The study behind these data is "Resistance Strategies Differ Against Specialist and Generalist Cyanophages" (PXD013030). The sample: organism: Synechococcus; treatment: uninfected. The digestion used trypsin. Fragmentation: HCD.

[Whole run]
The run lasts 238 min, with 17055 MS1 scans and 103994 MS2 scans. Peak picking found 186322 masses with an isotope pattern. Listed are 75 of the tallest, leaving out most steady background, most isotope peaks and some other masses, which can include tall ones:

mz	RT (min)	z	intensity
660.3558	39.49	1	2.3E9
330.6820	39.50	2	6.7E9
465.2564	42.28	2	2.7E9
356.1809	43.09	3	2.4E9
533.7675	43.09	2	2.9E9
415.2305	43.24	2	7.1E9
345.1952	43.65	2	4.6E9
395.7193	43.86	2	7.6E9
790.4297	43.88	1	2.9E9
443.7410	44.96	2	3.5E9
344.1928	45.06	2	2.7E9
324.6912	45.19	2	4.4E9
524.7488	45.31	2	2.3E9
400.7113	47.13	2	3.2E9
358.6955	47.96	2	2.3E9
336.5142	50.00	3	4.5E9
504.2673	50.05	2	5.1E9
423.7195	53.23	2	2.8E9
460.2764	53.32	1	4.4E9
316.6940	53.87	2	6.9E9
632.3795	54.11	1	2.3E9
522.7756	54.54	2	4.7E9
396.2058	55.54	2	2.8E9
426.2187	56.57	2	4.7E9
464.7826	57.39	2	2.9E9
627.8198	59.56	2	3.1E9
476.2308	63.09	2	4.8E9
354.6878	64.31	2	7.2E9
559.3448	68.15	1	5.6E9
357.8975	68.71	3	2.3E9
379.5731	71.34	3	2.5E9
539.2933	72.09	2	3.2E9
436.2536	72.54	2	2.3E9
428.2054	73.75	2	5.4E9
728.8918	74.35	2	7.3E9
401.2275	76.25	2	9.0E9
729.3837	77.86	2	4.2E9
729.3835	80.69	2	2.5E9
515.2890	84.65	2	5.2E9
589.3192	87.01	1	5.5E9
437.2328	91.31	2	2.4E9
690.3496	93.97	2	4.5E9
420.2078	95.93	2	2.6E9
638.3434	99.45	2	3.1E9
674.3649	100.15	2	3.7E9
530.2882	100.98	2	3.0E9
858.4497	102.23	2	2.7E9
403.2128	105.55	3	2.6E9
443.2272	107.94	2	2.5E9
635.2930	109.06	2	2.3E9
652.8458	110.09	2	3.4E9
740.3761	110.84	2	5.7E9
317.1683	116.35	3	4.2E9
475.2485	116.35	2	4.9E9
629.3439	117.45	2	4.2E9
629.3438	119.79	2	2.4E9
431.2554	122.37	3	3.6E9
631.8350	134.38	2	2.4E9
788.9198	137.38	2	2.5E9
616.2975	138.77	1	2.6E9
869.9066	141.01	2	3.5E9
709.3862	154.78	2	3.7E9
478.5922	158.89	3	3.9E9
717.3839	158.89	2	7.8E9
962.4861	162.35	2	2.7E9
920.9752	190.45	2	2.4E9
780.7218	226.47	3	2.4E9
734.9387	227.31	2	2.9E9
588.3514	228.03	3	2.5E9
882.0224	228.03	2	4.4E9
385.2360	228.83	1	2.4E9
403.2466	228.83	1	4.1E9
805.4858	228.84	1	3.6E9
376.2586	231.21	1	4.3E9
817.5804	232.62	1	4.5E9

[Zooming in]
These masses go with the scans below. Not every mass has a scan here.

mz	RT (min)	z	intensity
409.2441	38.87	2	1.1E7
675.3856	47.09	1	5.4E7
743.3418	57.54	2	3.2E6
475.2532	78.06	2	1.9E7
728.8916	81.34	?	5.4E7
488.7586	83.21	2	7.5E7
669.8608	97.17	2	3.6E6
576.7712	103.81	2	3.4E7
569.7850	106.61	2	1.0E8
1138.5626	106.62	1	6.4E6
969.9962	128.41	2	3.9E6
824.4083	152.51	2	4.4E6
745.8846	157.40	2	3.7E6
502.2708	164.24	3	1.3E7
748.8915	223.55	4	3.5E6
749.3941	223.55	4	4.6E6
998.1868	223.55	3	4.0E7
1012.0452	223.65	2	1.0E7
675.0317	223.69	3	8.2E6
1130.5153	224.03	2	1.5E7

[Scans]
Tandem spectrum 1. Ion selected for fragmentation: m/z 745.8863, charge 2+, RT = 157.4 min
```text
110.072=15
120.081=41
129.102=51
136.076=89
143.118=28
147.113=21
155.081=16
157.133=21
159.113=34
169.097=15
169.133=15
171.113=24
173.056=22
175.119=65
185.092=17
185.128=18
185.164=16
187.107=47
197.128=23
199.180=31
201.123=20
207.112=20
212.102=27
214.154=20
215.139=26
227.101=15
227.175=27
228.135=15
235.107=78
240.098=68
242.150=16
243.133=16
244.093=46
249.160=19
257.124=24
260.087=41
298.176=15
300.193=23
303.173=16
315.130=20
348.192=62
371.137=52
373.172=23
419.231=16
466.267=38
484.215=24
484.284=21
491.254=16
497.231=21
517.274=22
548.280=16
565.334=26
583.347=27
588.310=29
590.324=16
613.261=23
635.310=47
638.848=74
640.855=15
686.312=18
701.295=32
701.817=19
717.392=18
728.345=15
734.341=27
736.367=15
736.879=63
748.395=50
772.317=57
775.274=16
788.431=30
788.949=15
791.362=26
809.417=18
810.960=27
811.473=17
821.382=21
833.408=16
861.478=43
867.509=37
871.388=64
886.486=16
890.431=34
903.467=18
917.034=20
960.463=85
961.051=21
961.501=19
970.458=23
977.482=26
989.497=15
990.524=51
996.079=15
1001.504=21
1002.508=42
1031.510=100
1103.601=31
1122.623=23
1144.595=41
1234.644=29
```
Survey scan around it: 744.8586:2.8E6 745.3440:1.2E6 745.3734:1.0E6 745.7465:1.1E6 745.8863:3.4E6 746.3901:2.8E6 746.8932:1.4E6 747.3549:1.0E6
Assigned peaks: y1 175.119, y5 548.280, y6 635.310, y7 748.395, y8 861.478, y9 990.524, y10 1103.601, y11 1234.644, b2 257.124, b2-NH3 240.098, b3-NH3 371.137, b5-NH3 613.261, precursor-H2O^2 736.879
First choice: [Carbamidomethyl]-QAMLEILSTNTGR
Reliability: very low

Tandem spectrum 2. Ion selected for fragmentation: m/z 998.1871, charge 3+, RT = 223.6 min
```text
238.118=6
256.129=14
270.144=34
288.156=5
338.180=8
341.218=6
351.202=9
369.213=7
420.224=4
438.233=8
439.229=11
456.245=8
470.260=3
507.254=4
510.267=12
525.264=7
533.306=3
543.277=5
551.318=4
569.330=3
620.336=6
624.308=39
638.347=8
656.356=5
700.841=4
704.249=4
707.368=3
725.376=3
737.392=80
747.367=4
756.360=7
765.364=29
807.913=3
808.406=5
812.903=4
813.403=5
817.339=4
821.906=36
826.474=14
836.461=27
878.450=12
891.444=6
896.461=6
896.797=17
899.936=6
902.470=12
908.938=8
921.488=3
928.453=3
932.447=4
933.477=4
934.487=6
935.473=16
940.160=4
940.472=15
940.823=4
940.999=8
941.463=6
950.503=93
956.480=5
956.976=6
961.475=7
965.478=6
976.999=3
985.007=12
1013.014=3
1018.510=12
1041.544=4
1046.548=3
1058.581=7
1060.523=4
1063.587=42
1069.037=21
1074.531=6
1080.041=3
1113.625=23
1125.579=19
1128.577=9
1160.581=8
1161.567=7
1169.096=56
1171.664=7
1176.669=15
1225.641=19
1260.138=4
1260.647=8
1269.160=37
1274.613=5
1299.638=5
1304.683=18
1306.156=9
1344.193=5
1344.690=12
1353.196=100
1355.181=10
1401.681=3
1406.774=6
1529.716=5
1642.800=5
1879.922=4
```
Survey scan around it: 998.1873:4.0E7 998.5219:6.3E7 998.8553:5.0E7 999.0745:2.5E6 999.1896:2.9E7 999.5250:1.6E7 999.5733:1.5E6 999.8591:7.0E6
Assigned peaks: y2 338.180, y3 439.229, y4 510.267, y5 624.308, y6 737.392, y7 836.461, y8 950.503, y9 1063.587, y10 1176.669, y12 1406.774, y16 1879.922, y16^2 940.472, y17^2 1018.510, y18^2 1069.037, y19^2 1125.579, y20^2 1169.096, y21^2 1225.641, y22^2 1269.160, y23^2 1304.683, y24^2 1353.196, y24^3 902.470, y25^3 940.160, b3 288.156, b5 456.245, b6 543.277, b7 656.356, b11 1113.625, b17^2 908.938, b18^2 965.478, b21^2 1128.577, y8-NH3 933.477, y18-NH3^2 1060.523, y20-NH3^2 1160.581, y22-H2O^2 1260.138, y22-NH3^2 1260.647, y24-H2O^2 1344.193, y24-NH3^2 1344.690, b3-H2O 270.144, b5-H2O 438.233, b6-H2O 525.264, b7-H2O 638.347, b8-H2O 725.376, b17-H2O^2 899.936, b18-H2O^2 956.480, b18-NH3^2 956.976, b19-H2O^2 1013.014, int(PAS-H2O) 238.118, int(PAS) 256.129, int(LLN) 341.218, int(SLPA) 369.213, int(ELLN) 470.260, int(PASLSL) 569.330, int(PC[Carbamidomethyl]SETE) 704.249
First choice: SSLPASLSLTRPC[Carbamidomethyl]SETELLNVINATYR
Reliability: very high

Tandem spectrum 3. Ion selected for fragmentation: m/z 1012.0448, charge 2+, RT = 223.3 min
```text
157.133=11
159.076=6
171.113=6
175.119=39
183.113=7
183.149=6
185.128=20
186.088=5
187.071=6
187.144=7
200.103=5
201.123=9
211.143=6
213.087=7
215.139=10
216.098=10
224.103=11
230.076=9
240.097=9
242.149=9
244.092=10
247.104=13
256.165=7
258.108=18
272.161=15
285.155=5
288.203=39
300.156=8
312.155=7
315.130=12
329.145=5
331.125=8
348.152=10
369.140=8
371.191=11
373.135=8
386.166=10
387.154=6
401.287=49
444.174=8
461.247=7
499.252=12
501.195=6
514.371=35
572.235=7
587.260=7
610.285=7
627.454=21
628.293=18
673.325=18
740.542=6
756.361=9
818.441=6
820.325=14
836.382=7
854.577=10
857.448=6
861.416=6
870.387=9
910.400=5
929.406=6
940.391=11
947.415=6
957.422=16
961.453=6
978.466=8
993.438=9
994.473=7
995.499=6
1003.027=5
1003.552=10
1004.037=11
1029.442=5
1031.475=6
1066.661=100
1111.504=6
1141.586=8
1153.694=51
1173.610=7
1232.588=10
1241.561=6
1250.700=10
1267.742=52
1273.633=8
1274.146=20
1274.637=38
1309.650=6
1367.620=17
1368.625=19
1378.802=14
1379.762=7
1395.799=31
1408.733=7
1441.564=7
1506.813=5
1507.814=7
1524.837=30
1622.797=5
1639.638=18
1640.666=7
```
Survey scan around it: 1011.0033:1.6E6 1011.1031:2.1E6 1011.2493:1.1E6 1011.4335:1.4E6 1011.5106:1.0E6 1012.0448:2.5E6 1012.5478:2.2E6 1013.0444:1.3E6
Assigned peaks: y1 175.119, y2 288.203, y3 401.287, y4 514.371, y5 627.454, y6 740.542, y7 854.577, y9 1066.661, y10 1153.694, y11 1267.742, y12 1395.799, y13 1524.837, b2 185.128, b3 256.165, b4 371.191, b5 499.252, b6 628.293, b8 870.387, b9 957.422, b15 1622.797, y11-NH3 1250.700, y13-H2O 1506.813, y13-NH3 1507.814, y14-NH3^2 818.441, b6-H2O 610.285, b9-NH3 940.391, a2 157.133, int(AD-CO) 159.076, int(AD) 187.071, int(PD) 213.087, int(DQ-CO) 216.098, int(DN) 230.076, int(QE-H2O) 240.097, int(DQ) 244.092, int(QE) 258.108, int(LAD) 300.156, int(ADQ) 315.130, int(DQE) 373.135, int(QEQ) 386.166, int(ADQE) 444.174, int(DQEQ) 501.195
First choice: ALADQEQNSPDNLLLLLR
Reliability: very high

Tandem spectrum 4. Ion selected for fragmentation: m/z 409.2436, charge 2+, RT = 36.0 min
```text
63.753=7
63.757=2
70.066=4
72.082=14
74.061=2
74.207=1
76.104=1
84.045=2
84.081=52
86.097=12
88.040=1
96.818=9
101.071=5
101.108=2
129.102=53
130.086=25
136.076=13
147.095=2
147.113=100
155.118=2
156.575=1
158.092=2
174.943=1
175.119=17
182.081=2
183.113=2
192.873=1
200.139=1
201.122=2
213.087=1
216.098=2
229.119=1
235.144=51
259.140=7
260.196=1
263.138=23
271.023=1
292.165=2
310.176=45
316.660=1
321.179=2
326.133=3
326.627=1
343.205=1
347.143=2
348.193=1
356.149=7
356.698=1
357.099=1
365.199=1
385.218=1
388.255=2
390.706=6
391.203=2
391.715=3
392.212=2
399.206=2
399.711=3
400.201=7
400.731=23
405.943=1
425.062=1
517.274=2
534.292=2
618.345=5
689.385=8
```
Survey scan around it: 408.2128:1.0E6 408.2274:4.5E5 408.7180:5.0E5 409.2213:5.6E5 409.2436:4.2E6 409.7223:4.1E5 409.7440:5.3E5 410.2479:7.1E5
Assigned peaks: y1 147.113, y2 260.196, y3 388.255, y5 618.345, y6 689.385, b2 200.139, y1-H2O 129.102, y1-NH3 130.086, b2-NH3 183.113, a1 101.108, precursor-NH3^2 400.731, Imm-T 74.061, Imm-E-H2O 84.045, Imm-K-NH3 84.081, Imm-L/I 86.097, Imm-Q 101.071
First choice: KATEQLK
Reliability: very high

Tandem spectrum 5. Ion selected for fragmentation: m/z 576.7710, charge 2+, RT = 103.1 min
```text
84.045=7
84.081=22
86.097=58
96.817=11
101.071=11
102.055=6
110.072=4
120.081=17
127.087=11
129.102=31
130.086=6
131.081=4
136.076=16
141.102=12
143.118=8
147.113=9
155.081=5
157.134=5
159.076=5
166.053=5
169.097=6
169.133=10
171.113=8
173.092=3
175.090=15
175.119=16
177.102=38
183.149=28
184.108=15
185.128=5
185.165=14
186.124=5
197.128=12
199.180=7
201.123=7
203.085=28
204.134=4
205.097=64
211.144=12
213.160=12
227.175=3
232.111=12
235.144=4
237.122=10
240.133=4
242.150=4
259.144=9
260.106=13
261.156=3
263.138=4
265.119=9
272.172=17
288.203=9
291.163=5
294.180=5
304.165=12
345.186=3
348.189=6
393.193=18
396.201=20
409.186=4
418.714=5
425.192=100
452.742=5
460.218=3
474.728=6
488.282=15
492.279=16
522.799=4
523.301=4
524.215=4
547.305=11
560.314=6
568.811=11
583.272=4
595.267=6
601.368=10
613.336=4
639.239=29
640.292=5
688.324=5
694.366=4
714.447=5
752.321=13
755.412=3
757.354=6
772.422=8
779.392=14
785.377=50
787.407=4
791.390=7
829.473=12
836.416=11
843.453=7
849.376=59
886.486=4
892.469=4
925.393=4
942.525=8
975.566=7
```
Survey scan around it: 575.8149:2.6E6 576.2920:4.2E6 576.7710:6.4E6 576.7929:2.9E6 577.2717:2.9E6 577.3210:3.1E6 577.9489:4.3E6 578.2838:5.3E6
Assigned peaks: y1 175.119, y3 409.186, y4 524.215, y5 639.239, y6 752.321, y7 849.376, y7^2 425.192, y8^2 474.728, b2 205.097, b3 304.165, y3-CH4SO 345.186, y4-CH4SO 460.218, y6-CH4SO 688.324, y7-CH4SO 785.377, y7-CH4SO^2 393.193, a2 177.102, Imm-L/I 86.097, Imm-F 120.081
First choice: GFVPIDDSM[Oxidation]R
Reliability: very high

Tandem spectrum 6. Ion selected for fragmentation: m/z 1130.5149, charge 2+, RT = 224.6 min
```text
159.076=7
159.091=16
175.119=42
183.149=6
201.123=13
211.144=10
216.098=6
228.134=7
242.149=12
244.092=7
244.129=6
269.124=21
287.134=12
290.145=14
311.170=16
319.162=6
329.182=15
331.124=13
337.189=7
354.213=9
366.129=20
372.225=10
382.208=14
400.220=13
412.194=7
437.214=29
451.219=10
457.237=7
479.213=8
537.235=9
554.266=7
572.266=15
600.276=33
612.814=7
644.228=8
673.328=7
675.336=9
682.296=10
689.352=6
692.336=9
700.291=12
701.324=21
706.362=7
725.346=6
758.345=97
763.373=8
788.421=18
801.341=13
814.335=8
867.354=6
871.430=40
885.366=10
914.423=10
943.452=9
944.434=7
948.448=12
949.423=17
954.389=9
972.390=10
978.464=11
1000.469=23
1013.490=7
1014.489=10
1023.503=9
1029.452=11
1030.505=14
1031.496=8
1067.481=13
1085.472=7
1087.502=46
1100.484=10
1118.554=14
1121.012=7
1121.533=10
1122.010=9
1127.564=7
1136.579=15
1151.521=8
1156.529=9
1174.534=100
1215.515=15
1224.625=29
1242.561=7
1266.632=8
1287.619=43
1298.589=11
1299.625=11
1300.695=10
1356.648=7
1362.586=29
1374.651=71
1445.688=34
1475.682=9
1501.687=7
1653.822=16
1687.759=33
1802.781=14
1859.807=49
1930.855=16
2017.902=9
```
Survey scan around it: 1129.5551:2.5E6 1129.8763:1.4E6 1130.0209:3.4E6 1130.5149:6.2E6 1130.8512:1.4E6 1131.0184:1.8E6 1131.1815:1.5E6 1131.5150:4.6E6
Assigned peaks: -
First choice: unassigned

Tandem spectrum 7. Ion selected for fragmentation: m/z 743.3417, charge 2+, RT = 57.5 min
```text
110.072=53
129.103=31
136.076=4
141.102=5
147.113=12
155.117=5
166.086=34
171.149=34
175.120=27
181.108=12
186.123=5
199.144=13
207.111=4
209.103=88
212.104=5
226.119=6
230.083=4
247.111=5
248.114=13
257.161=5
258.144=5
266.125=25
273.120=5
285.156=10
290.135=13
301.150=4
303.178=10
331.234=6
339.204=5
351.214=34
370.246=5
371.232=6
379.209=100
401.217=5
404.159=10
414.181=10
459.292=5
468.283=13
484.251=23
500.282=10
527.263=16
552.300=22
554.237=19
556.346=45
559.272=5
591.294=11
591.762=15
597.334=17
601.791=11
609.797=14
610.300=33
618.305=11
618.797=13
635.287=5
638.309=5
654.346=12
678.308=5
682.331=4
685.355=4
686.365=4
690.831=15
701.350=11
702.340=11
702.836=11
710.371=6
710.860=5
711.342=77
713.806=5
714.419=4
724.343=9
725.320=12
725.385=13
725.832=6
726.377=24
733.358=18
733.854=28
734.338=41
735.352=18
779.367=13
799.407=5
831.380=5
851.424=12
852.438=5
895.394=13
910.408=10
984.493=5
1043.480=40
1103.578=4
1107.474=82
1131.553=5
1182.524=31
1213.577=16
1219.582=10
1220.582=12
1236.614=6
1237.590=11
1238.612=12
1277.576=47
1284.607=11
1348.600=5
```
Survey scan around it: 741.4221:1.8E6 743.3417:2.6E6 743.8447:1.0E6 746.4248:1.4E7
Assigned peaks: y1 175.120, y2 303.178, y8 895.394, y10 1107.474, y10^2 554.237, y12 1277.576, b2 209.103, b3 266.125, b4 379.209, b6 591.294, y10-CH4SO 1043.480, y12-CH4SO 1213.577, b3-H2O 248.114, a2 181.108, a4 351.214, precursor-CH4SO^2 711.342, precursor-H2O^2 734.338, int(AGLP) 339.204, Imm-H 110.072
First choice: HAGLPDSAM[Oxidation]ESAQR
Reliability: very high

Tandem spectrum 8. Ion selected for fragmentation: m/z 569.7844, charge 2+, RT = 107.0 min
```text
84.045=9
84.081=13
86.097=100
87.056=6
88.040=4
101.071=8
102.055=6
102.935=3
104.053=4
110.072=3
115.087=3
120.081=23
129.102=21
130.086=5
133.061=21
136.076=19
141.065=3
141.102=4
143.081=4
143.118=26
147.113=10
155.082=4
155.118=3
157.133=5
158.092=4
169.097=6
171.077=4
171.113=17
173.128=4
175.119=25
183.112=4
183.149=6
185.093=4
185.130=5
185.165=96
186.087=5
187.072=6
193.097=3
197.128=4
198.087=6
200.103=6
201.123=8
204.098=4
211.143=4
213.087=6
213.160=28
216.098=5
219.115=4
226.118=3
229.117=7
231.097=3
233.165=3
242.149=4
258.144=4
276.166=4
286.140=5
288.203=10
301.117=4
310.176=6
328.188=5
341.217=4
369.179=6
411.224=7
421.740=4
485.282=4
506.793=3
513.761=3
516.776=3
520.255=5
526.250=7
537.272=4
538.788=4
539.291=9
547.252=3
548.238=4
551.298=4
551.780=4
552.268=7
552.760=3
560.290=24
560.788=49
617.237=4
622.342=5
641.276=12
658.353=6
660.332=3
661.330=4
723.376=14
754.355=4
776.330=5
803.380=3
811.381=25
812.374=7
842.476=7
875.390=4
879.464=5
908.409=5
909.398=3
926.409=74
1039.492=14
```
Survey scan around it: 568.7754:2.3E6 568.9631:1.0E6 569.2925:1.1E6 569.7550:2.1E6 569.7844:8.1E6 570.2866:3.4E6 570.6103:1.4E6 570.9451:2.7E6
Assigned peaks: y1 147.113, y2 310.176, y3 411.224, y4 526.250, y5 641.276, y6 754.355, y7 811.381, y8 926.409, y9 1039.492, y9^2 520.255, b2 213.160, b3 328.188, y1-H2O 129.102, y1-NH3 130.086, b8-NH3 812.374, a2 185.165, int(GL-CO) 143.118, int(GL) 171.113, int(LN[Deamidated]-CO) 201.123, int(LN[Deamidated]) 229.117, int(LN[Deamidated]G) 286.140, Imm-K-NH3 84.081, Imm-L/I 86.097, Imm-D 88.040, Imm-Y 136.076
First choice: VLN[Deamidated]GLDDTYK
Reliability: very high

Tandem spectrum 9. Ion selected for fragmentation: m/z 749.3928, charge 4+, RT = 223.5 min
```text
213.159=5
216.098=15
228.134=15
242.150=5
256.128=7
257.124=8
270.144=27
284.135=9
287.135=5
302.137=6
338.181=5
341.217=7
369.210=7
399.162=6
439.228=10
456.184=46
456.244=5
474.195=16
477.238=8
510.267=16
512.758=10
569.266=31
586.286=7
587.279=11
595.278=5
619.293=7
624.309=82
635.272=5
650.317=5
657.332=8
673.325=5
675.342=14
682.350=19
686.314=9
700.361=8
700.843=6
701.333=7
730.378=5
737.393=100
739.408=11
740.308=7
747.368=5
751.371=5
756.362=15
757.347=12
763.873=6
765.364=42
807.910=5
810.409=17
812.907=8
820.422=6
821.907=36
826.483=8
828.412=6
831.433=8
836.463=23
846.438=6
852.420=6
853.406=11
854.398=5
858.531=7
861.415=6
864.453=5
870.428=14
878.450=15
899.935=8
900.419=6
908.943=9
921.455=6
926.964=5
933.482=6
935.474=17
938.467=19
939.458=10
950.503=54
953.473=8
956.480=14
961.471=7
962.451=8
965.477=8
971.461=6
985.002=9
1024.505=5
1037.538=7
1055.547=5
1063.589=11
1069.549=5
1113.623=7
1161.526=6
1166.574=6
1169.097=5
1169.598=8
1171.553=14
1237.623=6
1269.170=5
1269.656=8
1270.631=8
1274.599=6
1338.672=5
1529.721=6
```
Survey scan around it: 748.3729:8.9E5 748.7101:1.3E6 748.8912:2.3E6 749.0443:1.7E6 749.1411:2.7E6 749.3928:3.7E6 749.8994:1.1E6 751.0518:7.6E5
Assigned peaks: y2 338.181, y3 439.228, y4 510.267, y5 624.309, y6 737.393, y7 836.463, y8 950.503, y9 1063.589, y20^2 1169.097, y22^3 846.438, b5 456.244, b11 1113.623, b17^2 908.943, b18^2 965.477, y8-NH3 933.482, b3-H2O 270.144, b17-H2O^2 899.935, b17-NH3^2 900.419, b18-H2O^2 956.480, int(PAS) 256.128, int(NAT) 287.135, int(LLN) 341.217, int(SLPA) 369.210, y20^2 13C 1169.598
First choice: SSLPASLSLTRPC[Carbamidomethyl]SETELLNVINATYR isolated at M+2
Reliability: high

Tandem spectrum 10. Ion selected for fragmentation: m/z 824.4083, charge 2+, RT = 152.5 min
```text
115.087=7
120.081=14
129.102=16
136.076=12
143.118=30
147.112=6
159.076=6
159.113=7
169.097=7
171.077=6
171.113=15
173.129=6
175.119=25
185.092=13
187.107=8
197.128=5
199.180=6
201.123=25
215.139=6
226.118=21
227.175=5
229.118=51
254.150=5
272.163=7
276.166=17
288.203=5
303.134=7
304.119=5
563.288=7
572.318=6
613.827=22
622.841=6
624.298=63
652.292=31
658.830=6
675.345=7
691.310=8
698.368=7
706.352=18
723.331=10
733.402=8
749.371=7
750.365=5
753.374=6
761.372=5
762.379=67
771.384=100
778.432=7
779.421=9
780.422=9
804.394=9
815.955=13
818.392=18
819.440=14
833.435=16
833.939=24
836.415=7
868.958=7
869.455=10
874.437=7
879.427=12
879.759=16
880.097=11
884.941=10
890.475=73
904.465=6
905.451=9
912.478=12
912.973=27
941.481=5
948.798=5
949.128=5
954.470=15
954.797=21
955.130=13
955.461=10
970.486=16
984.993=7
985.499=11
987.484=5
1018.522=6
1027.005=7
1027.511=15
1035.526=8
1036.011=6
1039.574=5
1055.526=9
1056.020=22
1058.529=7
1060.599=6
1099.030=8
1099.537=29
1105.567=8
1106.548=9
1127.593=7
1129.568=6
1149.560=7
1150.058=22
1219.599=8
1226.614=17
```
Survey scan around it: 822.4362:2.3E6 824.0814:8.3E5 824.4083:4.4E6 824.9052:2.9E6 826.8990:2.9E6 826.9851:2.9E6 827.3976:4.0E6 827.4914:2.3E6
Assigned peaks: y1 175.119, y5 691.310, y6 804.394, y7 905.451, y8 1018.522, y9 1105.567, y10 1219.599, b2 187.107, b2-H2O 169.097, b3-H2O 226.118, a2 159.113
First choice: SVGNANSLTINWTS[Formyl]R
Reliability: very low
Could also be: SVGNANSLTINWT[Formyl]SR (very low)

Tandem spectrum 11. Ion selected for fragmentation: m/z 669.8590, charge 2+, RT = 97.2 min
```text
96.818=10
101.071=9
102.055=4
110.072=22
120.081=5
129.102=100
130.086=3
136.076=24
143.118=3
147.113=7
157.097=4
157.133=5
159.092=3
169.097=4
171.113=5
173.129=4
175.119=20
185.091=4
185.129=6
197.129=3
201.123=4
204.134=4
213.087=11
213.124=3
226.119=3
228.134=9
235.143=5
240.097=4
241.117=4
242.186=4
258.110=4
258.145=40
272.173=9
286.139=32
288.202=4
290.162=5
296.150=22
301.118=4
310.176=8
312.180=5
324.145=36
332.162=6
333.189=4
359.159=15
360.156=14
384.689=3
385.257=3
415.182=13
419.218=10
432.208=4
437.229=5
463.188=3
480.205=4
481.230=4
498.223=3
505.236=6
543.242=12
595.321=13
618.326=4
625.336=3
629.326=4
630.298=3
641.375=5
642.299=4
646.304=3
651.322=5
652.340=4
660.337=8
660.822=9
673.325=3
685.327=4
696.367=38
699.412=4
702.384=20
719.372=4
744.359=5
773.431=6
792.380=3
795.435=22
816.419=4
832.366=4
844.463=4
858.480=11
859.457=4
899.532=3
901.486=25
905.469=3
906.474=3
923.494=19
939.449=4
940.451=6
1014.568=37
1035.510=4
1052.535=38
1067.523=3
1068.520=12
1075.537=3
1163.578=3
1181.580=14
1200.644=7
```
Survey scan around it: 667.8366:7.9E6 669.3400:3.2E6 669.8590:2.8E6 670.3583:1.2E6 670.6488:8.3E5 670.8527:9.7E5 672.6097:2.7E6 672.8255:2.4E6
Assigned peaks: y1 175.119, y3 333.189, y8 702.384, y9 773.431, y10 844.463, y11 901.486, y12 1014.568, y13 1200.644, b2 324.145, b3 437.229, b13 1163.578, b3-H2O 419.218, a2 296.150, int(VGT) 258.145, Imm-H 110.072, Imm-W 159.092
First choice: HWLGAAGGGVVGTR isolated at M+1
Reliability: very high

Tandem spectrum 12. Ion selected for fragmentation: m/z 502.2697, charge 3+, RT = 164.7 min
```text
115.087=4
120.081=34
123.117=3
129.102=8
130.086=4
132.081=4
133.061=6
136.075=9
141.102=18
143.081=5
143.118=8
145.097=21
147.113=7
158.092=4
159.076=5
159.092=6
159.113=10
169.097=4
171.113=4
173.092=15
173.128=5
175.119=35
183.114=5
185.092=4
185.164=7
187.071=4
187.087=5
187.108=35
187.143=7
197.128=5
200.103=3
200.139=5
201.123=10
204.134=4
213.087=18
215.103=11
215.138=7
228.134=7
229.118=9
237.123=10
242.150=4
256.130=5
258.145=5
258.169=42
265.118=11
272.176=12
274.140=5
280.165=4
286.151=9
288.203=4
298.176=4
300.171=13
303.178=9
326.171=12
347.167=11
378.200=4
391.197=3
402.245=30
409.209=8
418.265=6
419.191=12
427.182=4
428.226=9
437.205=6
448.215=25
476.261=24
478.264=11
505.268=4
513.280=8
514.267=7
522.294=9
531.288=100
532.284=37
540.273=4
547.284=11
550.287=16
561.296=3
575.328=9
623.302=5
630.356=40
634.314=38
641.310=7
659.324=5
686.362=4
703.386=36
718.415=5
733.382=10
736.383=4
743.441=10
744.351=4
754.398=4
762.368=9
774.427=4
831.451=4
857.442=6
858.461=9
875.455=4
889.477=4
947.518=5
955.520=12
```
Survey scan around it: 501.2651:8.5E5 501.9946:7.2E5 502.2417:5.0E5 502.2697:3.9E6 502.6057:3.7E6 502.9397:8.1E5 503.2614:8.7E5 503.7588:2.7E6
Assigned peaks: y1 175.119, y2 303.178, y3 402.245, y4 531.288, y5 630.356, y6 743.441, y7 858.461, y8 955.520, y8^2 478.264, b2 173.092, b3 274.140, b4 437.205, b5 550.287, b7 762.368, b8 875.455, y1-NH3 158.092, y2-NH3 286.151, y4-H2O 513.280, b3-H2O 256.130, b4-H2O 419.191, b7-H2O 744.351, b8-H2O 857.442, a2 145.097, a4 409.209, a5 522.294, int(LPD) 326.171, int(TYL) 378.200, Imm-Y 136.075
First choice: TATYLPDLVEVQR
Reliability: very high

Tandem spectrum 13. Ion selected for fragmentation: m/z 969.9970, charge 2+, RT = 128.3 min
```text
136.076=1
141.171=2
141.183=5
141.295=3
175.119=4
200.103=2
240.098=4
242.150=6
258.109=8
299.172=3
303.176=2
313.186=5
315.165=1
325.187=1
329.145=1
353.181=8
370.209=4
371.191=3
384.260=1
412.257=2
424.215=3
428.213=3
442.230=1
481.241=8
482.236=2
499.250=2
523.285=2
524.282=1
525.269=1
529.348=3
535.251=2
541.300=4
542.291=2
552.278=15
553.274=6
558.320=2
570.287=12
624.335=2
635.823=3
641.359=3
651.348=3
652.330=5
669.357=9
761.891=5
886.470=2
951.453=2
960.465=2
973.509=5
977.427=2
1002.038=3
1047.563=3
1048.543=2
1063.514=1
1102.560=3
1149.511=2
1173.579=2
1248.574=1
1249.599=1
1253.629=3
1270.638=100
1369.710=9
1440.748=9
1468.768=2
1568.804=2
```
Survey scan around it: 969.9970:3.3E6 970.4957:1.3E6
Assigned peaks: y1 175.119, y2 303.176, y4 529.348, y7 886.470, y8 973.509, y9 1102.560, y10 1173.579, y11 1270.638, y11^2 635.823, y12 1369.710, y13 1440.748, y14 1568.804, b2 258.109, b3 371.191, b4 499.250, b5 570.287, b6 669.357, y11-NH3 1253.629, b2-H2O 240.098, b3-H2O 353.181, b4-H2O 481.241, b5-H2O 552.278, b6-H2O 651.348, b6-NH3 652.330, a5 542.291, a6 641.359, int(QA) 200.103, int(QL) 242.150, int(QAV) 299.172, int(LQA) 313.186, int(QLQ) 370.209, int(LQAV) 412.257
First choice: EQLQAVPAESNQDLLQR
Reliability: very high

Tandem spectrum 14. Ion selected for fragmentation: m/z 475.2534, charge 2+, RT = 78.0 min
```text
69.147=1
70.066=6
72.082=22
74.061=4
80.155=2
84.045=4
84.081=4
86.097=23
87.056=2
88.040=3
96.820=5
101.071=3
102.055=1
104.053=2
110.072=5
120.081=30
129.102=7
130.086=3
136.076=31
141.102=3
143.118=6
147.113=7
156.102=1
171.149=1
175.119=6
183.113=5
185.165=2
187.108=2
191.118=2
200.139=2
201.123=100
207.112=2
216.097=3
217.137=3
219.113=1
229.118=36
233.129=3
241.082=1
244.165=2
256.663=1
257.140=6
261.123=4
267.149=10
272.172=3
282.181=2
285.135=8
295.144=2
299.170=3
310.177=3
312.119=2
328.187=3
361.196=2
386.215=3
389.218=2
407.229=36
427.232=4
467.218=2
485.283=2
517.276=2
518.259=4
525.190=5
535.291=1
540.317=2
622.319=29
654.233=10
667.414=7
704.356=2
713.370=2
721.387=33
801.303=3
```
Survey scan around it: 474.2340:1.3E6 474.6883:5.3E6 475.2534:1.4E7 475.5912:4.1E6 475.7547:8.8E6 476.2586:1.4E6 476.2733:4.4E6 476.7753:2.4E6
Assigned peaks: y1 147.113, y2 310.177, y3 407.229, y4 535.291, y5 622.319, y6 721.387, y6^2 361.196, b2 229.118, b3 328.187, y1-H2O 129.102, y1-NH3 130.086, y3-H2O 389.218, y4-H2O 517.276, y4-NH3 518.259, y6-NH3 704.356, a1 88.040, a2 201.123, int(VS) 187.108, int(SQ) 216.097, int(PY-CO) 233.129, int(PY) 261.123, Imm-P 70.066, Imm-V 72.082, Imm-Q-NH3 84.045, Imm-K-NH3 84.081, Imm-L/I 86.097, Imm-Q 101.071, Imm-Y 136.076
First choice: DLVSQPYK
Reliability: very high

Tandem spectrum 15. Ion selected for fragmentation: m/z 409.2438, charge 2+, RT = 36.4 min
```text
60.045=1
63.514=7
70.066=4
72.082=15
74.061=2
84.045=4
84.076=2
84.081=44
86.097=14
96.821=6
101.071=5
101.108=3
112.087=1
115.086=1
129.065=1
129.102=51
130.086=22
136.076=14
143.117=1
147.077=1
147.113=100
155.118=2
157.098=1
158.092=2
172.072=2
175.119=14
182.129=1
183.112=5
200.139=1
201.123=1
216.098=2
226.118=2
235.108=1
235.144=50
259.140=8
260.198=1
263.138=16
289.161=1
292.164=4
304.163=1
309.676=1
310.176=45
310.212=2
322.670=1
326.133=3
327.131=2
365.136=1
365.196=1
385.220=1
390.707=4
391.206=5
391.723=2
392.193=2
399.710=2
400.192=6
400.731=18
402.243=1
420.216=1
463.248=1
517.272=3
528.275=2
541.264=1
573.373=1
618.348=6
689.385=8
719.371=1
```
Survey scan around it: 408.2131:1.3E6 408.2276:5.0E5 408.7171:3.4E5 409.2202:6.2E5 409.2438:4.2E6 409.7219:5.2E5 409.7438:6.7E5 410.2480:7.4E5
The same precursor as scan 4 and at about the same time. Recurring here: that scan's b2, y1, y2, y5 and y6.
Assigned peaks: y1 147.113, y2 260.198, y5 618.348, y5^2 309.676, y6 689.385, b2 200.139, y1-H2O 129.102, y1-NH3 130.086, b2-H2O 182.129, b2-NH3 183.112, b5-NH3 541.264, a1 101.108, precursor-NH3^2 400.731, Imm-T 74.061, Imm-E-H2O 84.045, Imm-K-NH3 84.081, Imm-L/I 86.097, Imm-Q 101.071
First choice: KATEQLK
Reliability: high

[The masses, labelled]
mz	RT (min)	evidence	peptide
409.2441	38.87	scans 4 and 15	KATEQLK
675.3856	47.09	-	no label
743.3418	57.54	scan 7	HAGLPDSAM[Oxidation]ESAQR
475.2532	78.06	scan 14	DLVSQPYK
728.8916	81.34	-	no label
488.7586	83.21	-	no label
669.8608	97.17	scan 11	HWLGAAGGGVVGTR isolated at M+1
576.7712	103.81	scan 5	GFVPIDDSM[Oxidation]R
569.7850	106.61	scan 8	VLN[Deamidated]GLDDTYK
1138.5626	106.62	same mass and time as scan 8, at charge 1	VLN[Deamidated]GLDDTYK
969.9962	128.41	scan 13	EQLQAVPAESNQDLLQR
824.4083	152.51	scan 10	SVGNANSLTINWTS[Formyl]R (only a guess)
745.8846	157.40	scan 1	[Carbamidomethyl]-QAMLEILSTNTGR (only a guess)
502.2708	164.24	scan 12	TATYLPDLVEVQR
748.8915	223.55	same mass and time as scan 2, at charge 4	SSLPASLSLTRPC[Carbamidomethyl]SETELLNVINATYR
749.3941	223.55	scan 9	SSLPASLSLTRPC[Carbamidomethyl]SETELLNVINATYR isolated at M+2
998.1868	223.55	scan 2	SSLPASLSLTRPC[Carbamidomethyl]SETELLNVINATYR
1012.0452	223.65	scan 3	ALADQEQNSPDNLLLLLR
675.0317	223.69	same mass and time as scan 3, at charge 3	ALADQEQNSPDNLLLLLR
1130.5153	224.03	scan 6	no label